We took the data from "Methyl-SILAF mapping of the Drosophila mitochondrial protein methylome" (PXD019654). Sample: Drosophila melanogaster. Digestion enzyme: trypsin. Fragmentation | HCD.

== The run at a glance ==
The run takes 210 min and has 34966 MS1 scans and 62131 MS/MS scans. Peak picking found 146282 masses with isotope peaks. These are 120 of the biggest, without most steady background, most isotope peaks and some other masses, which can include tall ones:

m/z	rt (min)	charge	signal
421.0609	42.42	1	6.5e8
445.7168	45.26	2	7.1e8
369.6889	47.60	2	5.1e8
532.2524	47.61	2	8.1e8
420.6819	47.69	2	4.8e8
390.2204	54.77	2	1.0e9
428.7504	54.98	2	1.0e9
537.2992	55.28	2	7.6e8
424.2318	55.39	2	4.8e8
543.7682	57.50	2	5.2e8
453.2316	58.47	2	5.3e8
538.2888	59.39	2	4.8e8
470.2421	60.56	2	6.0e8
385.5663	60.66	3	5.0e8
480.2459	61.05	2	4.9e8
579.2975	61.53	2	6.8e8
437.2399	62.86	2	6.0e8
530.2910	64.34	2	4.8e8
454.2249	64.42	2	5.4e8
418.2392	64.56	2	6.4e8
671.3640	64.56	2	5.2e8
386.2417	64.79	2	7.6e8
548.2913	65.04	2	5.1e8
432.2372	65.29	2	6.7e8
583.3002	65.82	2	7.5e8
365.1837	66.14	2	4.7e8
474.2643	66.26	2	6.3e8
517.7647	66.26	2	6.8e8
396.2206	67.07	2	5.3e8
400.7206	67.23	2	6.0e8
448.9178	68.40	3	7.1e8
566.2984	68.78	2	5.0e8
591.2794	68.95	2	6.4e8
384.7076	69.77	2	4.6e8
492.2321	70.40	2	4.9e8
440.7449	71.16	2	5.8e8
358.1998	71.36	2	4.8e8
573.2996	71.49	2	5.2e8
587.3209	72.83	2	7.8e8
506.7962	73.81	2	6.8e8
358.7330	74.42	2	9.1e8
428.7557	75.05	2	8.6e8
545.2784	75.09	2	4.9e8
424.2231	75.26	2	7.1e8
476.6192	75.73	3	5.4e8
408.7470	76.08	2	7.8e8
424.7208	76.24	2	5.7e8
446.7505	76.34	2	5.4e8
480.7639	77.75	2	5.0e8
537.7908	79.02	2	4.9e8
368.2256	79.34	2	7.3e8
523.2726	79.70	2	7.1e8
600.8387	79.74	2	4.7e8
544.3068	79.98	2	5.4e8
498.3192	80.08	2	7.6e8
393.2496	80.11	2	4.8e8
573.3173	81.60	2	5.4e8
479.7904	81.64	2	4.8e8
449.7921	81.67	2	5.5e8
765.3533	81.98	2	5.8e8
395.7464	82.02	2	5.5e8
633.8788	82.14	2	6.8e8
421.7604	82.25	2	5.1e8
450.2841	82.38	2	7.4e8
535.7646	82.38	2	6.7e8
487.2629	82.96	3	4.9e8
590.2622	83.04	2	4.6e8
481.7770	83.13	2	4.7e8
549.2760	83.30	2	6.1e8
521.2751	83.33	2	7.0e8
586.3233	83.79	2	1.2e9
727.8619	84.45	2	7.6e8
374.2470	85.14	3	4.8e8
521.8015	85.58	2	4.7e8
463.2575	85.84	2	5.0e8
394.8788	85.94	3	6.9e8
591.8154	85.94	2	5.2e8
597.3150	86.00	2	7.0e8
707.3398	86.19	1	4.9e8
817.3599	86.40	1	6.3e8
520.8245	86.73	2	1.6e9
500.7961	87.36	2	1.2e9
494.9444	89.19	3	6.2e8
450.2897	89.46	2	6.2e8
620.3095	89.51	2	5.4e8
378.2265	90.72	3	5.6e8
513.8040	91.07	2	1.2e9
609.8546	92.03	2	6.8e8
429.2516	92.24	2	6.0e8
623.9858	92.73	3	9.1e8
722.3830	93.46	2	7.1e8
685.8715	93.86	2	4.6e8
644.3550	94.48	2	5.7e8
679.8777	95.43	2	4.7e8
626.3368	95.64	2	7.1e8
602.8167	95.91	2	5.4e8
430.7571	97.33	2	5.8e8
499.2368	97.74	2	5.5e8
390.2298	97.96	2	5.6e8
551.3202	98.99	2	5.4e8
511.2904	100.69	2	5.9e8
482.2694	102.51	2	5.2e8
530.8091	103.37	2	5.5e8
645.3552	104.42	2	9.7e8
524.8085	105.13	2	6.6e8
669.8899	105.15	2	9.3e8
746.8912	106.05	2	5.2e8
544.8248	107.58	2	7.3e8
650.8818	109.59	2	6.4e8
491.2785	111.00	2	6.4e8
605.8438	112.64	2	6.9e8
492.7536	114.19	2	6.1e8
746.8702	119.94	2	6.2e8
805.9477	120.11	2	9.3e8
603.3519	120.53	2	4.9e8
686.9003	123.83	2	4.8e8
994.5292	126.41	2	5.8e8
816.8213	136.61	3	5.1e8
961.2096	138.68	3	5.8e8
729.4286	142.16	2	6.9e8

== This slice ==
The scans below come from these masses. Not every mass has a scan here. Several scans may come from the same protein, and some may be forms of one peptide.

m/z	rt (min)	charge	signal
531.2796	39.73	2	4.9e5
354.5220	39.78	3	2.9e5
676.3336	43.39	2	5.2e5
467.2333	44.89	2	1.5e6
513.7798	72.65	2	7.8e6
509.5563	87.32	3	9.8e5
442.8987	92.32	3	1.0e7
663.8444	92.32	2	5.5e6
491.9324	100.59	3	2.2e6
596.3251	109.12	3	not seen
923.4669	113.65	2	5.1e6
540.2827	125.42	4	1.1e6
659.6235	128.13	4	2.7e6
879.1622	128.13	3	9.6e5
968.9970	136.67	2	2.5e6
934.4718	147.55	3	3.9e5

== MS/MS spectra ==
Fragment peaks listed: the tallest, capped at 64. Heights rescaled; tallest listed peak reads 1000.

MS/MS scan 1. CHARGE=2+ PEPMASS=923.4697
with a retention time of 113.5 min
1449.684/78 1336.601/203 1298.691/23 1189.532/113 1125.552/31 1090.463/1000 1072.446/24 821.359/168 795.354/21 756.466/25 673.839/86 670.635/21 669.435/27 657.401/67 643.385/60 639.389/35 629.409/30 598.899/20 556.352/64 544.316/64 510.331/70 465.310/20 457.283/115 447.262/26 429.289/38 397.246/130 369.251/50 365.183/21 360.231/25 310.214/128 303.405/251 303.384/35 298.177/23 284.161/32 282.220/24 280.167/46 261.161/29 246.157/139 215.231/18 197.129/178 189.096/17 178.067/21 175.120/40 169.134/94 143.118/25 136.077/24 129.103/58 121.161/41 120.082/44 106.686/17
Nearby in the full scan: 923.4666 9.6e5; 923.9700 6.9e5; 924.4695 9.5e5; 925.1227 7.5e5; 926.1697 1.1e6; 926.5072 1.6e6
Assigned peaks: y1 at 175.120; y2 at 246.157; y8 at 821.359; y11 at 1090.463; y12 at 1189.532; y13 at 1336.601; y14 at 1449.684; b3 at 298.177; b4 at 397.246; b5 at 510.331; b6 at 657.401; b7 at 756.466; y11-18 at 1072.446; b3-18 at 280.167; b6-18 at 639.389; a4 at 369.251; a6 at 629.409; internal PV-28 at 169.134; internal PV at 197.129; internal IF at 261.161; internal SPV at 284.161; internal PVI at 310.214; internal VIF at 360.231; internal PVIF at 457.283; internal PVIFV at 556.352; imm F at 120.082
Top hit: LSPVIFVPGDGGSQMDAR (confidence 90%)

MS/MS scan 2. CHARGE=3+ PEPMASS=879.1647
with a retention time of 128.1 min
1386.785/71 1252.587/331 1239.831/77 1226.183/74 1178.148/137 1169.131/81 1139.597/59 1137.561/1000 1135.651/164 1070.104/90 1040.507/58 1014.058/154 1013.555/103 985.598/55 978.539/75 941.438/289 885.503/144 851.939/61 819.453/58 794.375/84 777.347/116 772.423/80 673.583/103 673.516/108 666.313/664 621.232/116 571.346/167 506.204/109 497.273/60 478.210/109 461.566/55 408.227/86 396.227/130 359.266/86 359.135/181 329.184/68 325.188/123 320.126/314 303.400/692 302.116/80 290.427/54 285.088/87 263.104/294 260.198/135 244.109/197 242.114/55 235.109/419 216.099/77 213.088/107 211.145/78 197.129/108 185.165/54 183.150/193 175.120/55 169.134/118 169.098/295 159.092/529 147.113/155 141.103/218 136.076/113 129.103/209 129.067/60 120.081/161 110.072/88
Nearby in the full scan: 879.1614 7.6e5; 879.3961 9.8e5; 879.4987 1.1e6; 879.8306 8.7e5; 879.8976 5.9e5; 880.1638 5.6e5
Assigned peaks: y1 at 147.113; y2 at 260.198; y3 at 359.266; y5 at 571.346; y7 at 772.423; y8 at 885.503; y18(2+) at 1013.555; y19(2+) at 1070.104; b2 at 169.098; b4 at 396.227; b5 at 497.273; b11 at 1135.651; b15(2+) at 819.453; y1-18 at 129.103; y21-17(2+) at 1169.131; a2 at 141.103; imm H at 110.072; y18(2+) 13C at 1014.058
Top hit: APINTLALQNVDHLHILSNPDVLK (confidence 99%)
Likely interfering peptide: DFGWDPVFQPSGYDK/2 at m/z 879.40, with b2 at 263.104; b3 at 320.126; b4 at 506.204; b5 at 621.232; y6 at 666.313; y7 at 794.375; y8 at 941.438; y9 at 1040.507; y10 at 1137.561; y11 at 1252.587

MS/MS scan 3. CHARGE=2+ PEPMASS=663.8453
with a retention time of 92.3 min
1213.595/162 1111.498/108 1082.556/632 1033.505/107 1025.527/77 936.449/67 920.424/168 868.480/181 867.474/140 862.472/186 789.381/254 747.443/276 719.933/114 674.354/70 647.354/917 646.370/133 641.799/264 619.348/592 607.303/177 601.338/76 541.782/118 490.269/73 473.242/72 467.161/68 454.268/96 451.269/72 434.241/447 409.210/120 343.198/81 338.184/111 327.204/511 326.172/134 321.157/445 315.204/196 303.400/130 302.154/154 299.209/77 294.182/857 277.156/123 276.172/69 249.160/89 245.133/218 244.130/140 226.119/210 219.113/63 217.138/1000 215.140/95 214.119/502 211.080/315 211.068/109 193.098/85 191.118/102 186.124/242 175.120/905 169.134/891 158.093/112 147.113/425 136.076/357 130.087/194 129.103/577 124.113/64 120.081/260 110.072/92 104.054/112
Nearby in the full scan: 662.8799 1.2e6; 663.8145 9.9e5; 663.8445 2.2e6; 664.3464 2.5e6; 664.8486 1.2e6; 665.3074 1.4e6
Assigned peaks: y1 at 147.113; y2 at 294.182; y3 at 409.210; y5 at 619.348; y6 at 747.443; y7 at 862.472; y8 at 1025.527; y9 at 1082.556; y9(2+) at 541.782; y10 at 1213.595; y10(2+) at 607.303; b2 at 245.133; b3 at 302.154; b9 at 1033.505; y1-18 at 129.103; y1-17 at 130.087; y2-18 at 276.172; y2-17 at 277.156; y5-18 at 601.338; a2 at 217.138; internal PID at 326.172; internal DKPI at 454.268; internal MGYD at 467.161; internal PIDF at 473.242; imm M at 104.054; imm F at 120.081; imm Y at 136.076
Top hit: IMGYDKPIDFK (confidence 99%)

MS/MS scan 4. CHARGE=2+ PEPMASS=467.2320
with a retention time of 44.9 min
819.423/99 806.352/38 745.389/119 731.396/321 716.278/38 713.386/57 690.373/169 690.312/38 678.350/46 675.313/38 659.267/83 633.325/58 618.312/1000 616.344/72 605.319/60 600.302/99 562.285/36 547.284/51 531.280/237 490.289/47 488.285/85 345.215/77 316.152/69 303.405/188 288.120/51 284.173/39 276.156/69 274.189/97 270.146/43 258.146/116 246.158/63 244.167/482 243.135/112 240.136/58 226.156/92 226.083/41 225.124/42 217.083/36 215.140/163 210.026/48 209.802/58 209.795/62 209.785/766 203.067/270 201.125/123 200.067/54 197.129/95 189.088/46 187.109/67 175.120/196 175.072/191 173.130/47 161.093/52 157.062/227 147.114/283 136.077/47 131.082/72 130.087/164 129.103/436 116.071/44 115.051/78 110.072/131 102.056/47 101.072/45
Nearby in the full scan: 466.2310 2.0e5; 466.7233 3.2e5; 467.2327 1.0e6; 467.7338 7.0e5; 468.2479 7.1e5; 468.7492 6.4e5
Assigned peaks: y1 at 147.114; y2 at 244.167; y3 at 345.215; y5 at 531.280; y6 at 618.312; y7 at 731.396; b2 at 203.067; b3 at 316.152; y1-18 at 129.103; y1-17 at 130.087; y2-18 at 226.156; y6-18 at 600.302; y7-18 at 713.386; a2 at 175.072; internal ISG-18 at 240.136; internal ISG at 258.146; internal GET at 288.120; imm E at 102.056
Top hit: SDISGETPK (confidence 99%)

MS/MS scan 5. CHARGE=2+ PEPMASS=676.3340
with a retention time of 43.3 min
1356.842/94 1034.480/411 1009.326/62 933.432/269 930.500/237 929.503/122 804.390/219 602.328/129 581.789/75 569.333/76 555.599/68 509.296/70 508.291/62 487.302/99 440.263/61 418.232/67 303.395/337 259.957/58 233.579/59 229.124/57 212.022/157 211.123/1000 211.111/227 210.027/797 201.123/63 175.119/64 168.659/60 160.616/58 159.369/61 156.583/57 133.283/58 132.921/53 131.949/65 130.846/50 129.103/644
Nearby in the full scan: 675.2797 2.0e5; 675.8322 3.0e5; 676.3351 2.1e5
Assigned peaks: y1 at 175.119; y4 at 487.302; y5 at 602.328; y7 at 804.390; y8 at 933.432; y9 at 1034.480; y10(2+) at 581.789; b4 at 418.232
Top hit: STKTESDDALQR selected as M+1 (confidence 99%)

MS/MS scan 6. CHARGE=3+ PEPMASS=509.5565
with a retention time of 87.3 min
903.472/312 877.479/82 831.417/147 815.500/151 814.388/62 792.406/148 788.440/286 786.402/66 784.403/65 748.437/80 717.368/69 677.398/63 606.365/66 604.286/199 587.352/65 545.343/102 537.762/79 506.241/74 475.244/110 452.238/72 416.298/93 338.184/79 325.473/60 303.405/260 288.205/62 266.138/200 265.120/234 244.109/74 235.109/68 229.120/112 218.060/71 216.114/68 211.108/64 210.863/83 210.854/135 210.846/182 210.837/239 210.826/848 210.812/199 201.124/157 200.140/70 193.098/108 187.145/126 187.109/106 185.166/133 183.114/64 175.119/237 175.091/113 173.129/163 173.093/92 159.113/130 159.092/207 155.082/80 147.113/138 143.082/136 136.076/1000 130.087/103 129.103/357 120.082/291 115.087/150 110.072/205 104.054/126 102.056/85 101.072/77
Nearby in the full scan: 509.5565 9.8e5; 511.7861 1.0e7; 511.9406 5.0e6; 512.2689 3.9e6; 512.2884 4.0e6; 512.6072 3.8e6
Assigned peaks: y1 at 175.119; y2 at 338.184; y3 at 475.244; y4 at 604.286; y5 at 717.368; y6 at 831.417; y8(2+) at 537.762; y6-17 at 814.388; a2 at 265.120; imm E at 102.056; imm H at 110.072; imm Y at 136.076; imm W at 159.092
Top hit: YEC[+57.0215]GWNIEHYR (confidence 99%)

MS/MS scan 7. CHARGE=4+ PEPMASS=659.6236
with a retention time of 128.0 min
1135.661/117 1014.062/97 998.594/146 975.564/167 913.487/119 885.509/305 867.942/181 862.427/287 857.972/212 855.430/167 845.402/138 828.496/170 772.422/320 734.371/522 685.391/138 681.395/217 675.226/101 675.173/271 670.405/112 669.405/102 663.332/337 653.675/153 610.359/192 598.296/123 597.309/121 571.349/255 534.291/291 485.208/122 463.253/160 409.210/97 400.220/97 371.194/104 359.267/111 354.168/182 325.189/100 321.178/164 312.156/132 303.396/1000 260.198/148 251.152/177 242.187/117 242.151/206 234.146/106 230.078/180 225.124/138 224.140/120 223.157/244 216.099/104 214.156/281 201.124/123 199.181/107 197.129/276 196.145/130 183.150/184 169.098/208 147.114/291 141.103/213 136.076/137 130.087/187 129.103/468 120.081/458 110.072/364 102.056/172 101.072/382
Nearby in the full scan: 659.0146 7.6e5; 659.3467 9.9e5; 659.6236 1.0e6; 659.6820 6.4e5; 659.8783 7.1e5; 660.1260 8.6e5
Same neutral mass as scan 2, in a different charge state and at about the same time. Recurring here: scan 2's b2, b11, y1, y2, y3, y5, y7 and y8.
Assigned peaks: y1 at 147.114; y2 at 260.198; y3 at 359.267; y5 at 571.349; y6 at 685.391; y7 at 772.422; y8 at 885.509; y9 at 998.594; b2 at 169.098; b6 at 610.359; b7 at 681.395; b11 at 1135.661; y1-18 at 129.103; y1-17 at 130.087; y2-18 at 242.187; a2 at 141.103; internal PDV at 312.156; internal PIN at 325.189; internal NTLA at 400.220; imm Q at 101.072; imm H at 110.072
Top hit: APINTLALQNVDHLHILSNPDVLK (confidence 99%)
Likely interfering peptide: QLEMLKELQQAEAAASSK/3 at m/z 659.02, with y2 at 234.146; b2 at 242.151; y3 at 321.178; b3 at 371.194; y5 at 463.253; y6 at 534.291; y7 at 663.332; y8 at 734.371; y9 at 862.427

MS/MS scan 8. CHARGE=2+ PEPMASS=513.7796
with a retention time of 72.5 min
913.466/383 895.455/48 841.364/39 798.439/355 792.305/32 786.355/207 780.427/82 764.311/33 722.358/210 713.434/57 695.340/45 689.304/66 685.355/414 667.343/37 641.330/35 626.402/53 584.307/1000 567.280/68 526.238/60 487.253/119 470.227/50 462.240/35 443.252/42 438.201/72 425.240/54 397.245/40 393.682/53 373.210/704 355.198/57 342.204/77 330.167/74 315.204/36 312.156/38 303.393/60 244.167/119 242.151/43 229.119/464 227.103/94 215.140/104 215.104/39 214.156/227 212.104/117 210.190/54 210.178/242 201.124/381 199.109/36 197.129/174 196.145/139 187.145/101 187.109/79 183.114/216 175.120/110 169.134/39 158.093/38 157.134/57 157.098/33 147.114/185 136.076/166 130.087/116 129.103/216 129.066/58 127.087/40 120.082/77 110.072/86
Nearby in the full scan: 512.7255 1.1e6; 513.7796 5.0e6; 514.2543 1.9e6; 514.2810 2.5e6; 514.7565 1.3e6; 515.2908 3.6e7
Assigned peaks: y1 at 147.114; y3 at 373.210; y4 at 487.253; y5 at 584.307; y6 at 685.355; y7 at 798.439; y8 at 913.466; b2 at 229.119; b3 at 342.204; b4 at 443.252; y1-18 at 129.103; y1-17 at 130.087; y3-18 at 355.198; y4-17 at 470.227; y5-17 at 567.280; y6-18 at 667.343; y7-18 at 780.427; y8-18 at 895.455; b4-18 at 425.240; a2 at 201.124; internal LT-28 at 187.145; internal LT-18 at 197.129; internal TP at 199.109; internal PN at 212.104; internal LT at 215.140; internal PE at 227.103; internal DLT-18 at 312.156; internal DLT at 330.167; internal PNPE at 438.201
Top hit: LDLTPNPEK (confidence 99%)

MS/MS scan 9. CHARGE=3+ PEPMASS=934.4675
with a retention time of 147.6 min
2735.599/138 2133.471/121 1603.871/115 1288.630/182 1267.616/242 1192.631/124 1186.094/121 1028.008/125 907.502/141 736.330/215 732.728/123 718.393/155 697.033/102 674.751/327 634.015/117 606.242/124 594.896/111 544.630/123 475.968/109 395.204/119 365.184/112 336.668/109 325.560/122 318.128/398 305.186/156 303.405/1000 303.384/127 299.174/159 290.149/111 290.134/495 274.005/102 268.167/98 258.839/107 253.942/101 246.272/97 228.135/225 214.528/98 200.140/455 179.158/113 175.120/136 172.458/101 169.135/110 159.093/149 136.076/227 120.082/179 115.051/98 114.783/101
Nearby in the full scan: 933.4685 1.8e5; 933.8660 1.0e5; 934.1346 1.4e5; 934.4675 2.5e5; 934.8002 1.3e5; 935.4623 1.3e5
Assigned peaks: none
Top hit: not identified

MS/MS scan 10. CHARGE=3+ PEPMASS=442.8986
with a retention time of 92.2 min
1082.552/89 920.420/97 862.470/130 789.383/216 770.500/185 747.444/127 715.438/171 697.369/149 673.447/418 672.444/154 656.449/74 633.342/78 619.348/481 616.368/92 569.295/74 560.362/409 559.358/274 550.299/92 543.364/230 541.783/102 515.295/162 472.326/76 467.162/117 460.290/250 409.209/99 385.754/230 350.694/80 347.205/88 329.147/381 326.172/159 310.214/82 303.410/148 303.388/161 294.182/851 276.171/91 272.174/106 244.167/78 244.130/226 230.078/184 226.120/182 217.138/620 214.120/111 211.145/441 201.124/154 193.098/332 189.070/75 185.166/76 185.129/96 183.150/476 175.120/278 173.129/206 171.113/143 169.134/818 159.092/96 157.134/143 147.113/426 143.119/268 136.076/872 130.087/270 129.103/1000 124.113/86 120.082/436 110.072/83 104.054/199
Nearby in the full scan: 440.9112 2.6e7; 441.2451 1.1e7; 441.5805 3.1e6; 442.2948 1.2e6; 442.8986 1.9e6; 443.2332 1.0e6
The same neutral mass as scan 3, in a different charge state and at about the same time. Shared peaks include that scan's y1, y2, y3, y5, y6, y7, y9 and y9(2+).
Assigned peaks: y1 at 147.113; y2 at 294.182; y3 at 409.209; y5 at 619.348; y6 at 747.444; y7 at 862.470; y9 at 1082.552; y9(2+) at 541.783; y1-18 at 129.103; y1-17 at 130.087; y2-18 at 276.171; a2 at 217.138; internal PID at 326.172; internal MGYD at 467.162; imm M at 104.054; imm F at 120.082; imm Y at 136.076
Top hit: IMGYDKPIDFK (confidence 99%)

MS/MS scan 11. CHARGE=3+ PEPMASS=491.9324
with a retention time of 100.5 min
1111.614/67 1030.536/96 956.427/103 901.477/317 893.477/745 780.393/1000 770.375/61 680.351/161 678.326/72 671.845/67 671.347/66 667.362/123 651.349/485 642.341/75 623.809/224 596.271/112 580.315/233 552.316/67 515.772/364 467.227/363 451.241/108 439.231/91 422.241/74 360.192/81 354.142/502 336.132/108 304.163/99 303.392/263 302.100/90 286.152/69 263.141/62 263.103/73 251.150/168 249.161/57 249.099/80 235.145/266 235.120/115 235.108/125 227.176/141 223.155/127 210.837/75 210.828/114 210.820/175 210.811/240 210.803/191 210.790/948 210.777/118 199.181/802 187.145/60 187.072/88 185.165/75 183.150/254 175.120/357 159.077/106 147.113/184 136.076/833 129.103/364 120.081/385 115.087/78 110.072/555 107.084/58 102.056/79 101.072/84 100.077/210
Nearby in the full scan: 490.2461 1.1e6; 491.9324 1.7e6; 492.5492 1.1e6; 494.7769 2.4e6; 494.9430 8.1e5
Assigned peaks: y1 at 175.120; y2 at 304.163; y3 at 467.227; y5 at 651.349; y6 at 780.393; y8 at 1030.536; y8(2+) at 515.772; y10(2+) at 623.809; y11(2+) at 680.351; b2 at 227.176; b5 at 580.315; b8 at 893.477; y2-18 at 286.152; y11-18(2+) at 671.347; y11-17(2+) at 671.845; a2 at 199.181; a5 at 552.316; internal HL-28 at 223.155; internal HL at 251.150; internal SEH-18 at 336.132; internal SEH at 354.142; imm E at 102.056; imm H at 110.072; imm Y at 136.076
Top hit: LLSEHLEALYER selected as M+1 (confidence 99%)

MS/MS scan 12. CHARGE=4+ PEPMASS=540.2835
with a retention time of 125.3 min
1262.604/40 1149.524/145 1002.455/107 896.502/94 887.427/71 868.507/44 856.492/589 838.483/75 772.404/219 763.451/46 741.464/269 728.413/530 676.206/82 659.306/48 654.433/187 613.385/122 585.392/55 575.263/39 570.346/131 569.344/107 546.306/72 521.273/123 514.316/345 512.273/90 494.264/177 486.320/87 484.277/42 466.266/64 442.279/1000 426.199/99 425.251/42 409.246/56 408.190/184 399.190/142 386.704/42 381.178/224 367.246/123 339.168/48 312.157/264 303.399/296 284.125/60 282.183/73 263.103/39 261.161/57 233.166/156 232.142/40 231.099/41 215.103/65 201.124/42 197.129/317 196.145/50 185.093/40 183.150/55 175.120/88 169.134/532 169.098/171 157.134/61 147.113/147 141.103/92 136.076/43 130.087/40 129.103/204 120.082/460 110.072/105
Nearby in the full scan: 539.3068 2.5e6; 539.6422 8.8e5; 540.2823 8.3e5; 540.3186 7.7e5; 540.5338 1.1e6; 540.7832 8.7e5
Assigned peaks: y1 at 147.113; y3 at 409.246; y4 at 546.306; y6 at 772.404; y6(2+) at 386.704; y7 at 887.427; y8 at 1002.455; y9 at 1149.524; y9(2+) at 575.263; y10 at 1262.604; b3 at 367.246; b4 at 514.316; b5 at 613.385; b6 at 728.413; b8 at 896.502; y1-18 at 129.103; y1-17 at 130.087; b3-18(2+) at 175.120; a4 at 486.320; a5 at 585.392; a8 at 868.507; internal PAL at 282.183; internal DPA at 284.125; internal VDP at 312.157; internal PALFDD at 659.306; imm H at 110.072; imm F at 120.082; imm Y at 136.076
Top hit: RPLFVDPALFDDPEHYVK (confidence 99%)

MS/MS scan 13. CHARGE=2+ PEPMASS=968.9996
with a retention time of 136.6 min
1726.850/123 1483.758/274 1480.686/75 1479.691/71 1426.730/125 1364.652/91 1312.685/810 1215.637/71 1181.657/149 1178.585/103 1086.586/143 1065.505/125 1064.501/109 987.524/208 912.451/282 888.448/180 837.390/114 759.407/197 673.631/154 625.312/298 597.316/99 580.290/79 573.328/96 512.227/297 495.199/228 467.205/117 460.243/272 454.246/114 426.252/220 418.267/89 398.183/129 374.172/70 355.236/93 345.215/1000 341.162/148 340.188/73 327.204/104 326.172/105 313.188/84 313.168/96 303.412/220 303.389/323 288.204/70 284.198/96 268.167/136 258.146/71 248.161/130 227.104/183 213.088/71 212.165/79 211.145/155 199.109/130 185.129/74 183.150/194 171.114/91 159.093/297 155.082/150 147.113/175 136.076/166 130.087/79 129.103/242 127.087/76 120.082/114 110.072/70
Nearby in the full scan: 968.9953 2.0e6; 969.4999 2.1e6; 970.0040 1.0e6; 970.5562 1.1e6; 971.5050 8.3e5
Assigned peaks: y1 at 147.113; y2 at 248.161; y3 at 345.215; y4 at 460.243; y5 at 573.328; y6 at 759.407; y7 at 888.448; y8 at 987.524; y9 at 1086.586; y10 at 1215.637; y11 at 1312.685; y12 at 1426.730; y13 at 1483.758; y15 at 1726.850; y16(2+) at 912.451; b2 at 211.145; b3 at 268.167; b4 at 454.246; b6 at 625.312; b11 at 1178.585; y1-18 at 129.103; y1-17 at 130.087; y3-18 at 327.204; a2 at 183.150; a4 at 426.252; a6 at 597.316; internal PG-28 at 127.087; internal PG at 155.082; internal PT-28 at 171.114; internal PT at 199.109; internal DP at 213.088; internal PE at 227.104; internal PEV at 326.172; internal PGW at 341.162; internal PGWG at 398.183; internal PGWGN at 512.227; imm W at 159.093
Top hit: IPGWGNPEVVEWIDPTK (confidence 99%)

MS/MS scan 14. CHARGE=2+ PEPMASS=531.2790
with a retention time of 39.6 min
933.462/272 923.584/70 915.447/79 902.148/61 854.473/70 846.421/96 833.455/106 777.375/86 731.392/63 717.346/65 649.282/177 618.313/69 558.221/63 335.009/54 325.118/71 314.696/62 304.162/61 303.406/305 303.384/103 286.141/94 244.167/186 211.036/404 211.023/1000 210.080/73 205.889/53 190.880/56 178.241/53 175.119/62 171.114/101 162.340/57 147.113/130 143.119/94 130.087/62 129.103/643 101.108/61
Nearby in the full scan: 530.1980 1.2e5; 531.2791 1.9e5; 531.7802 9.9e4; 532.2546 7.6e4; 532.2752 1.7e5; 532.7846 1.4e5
Compared with scan 4, this peptide measures about 128.09 Da heavier. The peaks in common include that scan's y1, y2, y6 and y7.
Assigned peaks: y1 at 147.113; y2 at 244.167; y6 at 618.313; y7 at 731.392; y8 at 846.421; y9 at 933.462; b7 at 717.346; b9 at 915.447; y1-18 at 129.103; y1-17 at 130.087; b6-17(2+) at 286.141; a1 at 101.108
Top hit: KSDISGETPK (confidence 99%)

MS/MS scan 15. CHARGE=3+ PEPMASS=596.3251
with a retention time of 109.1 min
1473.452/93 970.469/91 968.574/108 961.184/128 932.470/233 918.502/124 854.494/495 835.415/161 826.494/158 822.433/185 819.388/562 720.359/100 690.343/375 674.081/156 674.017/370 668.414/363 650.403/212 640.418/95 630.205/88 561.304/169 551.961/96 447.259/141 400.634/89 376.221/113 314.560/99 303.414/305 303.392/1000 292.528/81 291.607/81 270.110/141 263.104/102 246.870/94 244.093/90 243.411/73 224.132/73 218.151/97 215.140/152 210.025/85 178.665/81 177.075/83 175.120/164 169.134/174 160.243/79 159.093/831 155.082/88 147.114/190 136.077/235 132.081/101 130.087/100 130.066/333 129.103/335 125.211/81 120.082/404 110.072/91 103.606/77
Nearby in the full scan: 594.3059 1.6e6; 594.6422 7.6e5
Assigned peaks: y1 at 147.114; y2 at 218.151; y4 at 376.221; y5 at 447.259; y5(2+) at 224.132; y6 at 561.304; y7 at 690.343; y8 at 819.388; y9 at 932.470; b6 at 668.414; b7 at 854.494; y1-18 at 129.103; y1-17 at 130.087; b6-18 at 650.403; a6 at 640.418; a7 at 826.494; imm W at 159.093
Top hit: RPVLTTWLEENAGTAK selected as M+1 (confidence 99%)

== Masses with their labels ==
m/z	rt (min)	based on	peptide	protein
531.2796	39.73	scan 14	KSDISGETPK	LP10114p (C3KGK6)
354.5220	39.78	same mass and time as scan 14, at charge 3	KSDISGETPK	LP10114p (C3KGK6)
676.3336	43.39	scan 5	STKTESDDALQR selected as M+1	Tmem70
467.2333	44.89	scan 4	SDISGETPK	LP10114p (C3KGK6)
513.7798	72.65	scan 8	LDLTPNPEK	Tmem70
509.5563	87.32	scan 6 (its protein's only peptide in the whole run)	YEC[+57.0215]GWNIEHYR	RE27477p (Q9VRT6) (rests on one peptide)
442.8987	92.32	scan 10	IMGYDKPIDFK	Tmem70
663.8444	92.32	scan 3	IMGYDKPIDFK	Tmem70
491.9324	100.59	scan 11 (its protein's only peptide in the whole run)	LLSEHLEALYER selected as M+1	RE27477p (Q9VRT6) (rests on one peptide)
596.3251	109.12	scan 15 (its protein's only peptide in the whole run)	RPVLTTWLEENAGTAK selected as M+1	RE27477p (Q9VRT6) (rests on one peptide)
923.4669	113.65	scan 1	LSPVIFVPGDGGSQMDAR	LP10114p (C3KGK6)
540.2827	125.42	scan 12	RPLFVDPALFDDPEHYVK	Tmem70
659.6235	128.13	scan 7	APINTLALQNVDHLHILSNPDVLK	LP10114p (C3KGK6)
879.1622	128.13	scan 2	APINTLALQNVDHLHILSNPDVLK	LP10114p (C3KGK6)
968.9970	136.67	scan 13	IPGWGNPEVVEWIDPTK	LP10114p (C3KGK6)
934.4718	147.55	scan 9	unknown	-

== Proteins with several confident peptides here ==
- Scans 1, 2, 4, 7, 13 and 14: 5 peptides of LP10114p (CG18858-RA, C3KGK6). These scans cover residues 50-67, 127-143, 359-368 and 395-418 of its 427 residues.
- Scans 3, 5, 8, 10 and 12: 4 peptides of Transmembrane protein 70 homolog, mitochondrial (Tmem70, Q95SS8). These scans cover residues 60-71 and 191-228 of its 236 residues.
- Scans 6, 11 and 15: 3 peptides of RE27477p (Dmel\CG13295, Q9VRT6). These scans cover residues 62-73, 176-191 and 222-232 of its 485 residues.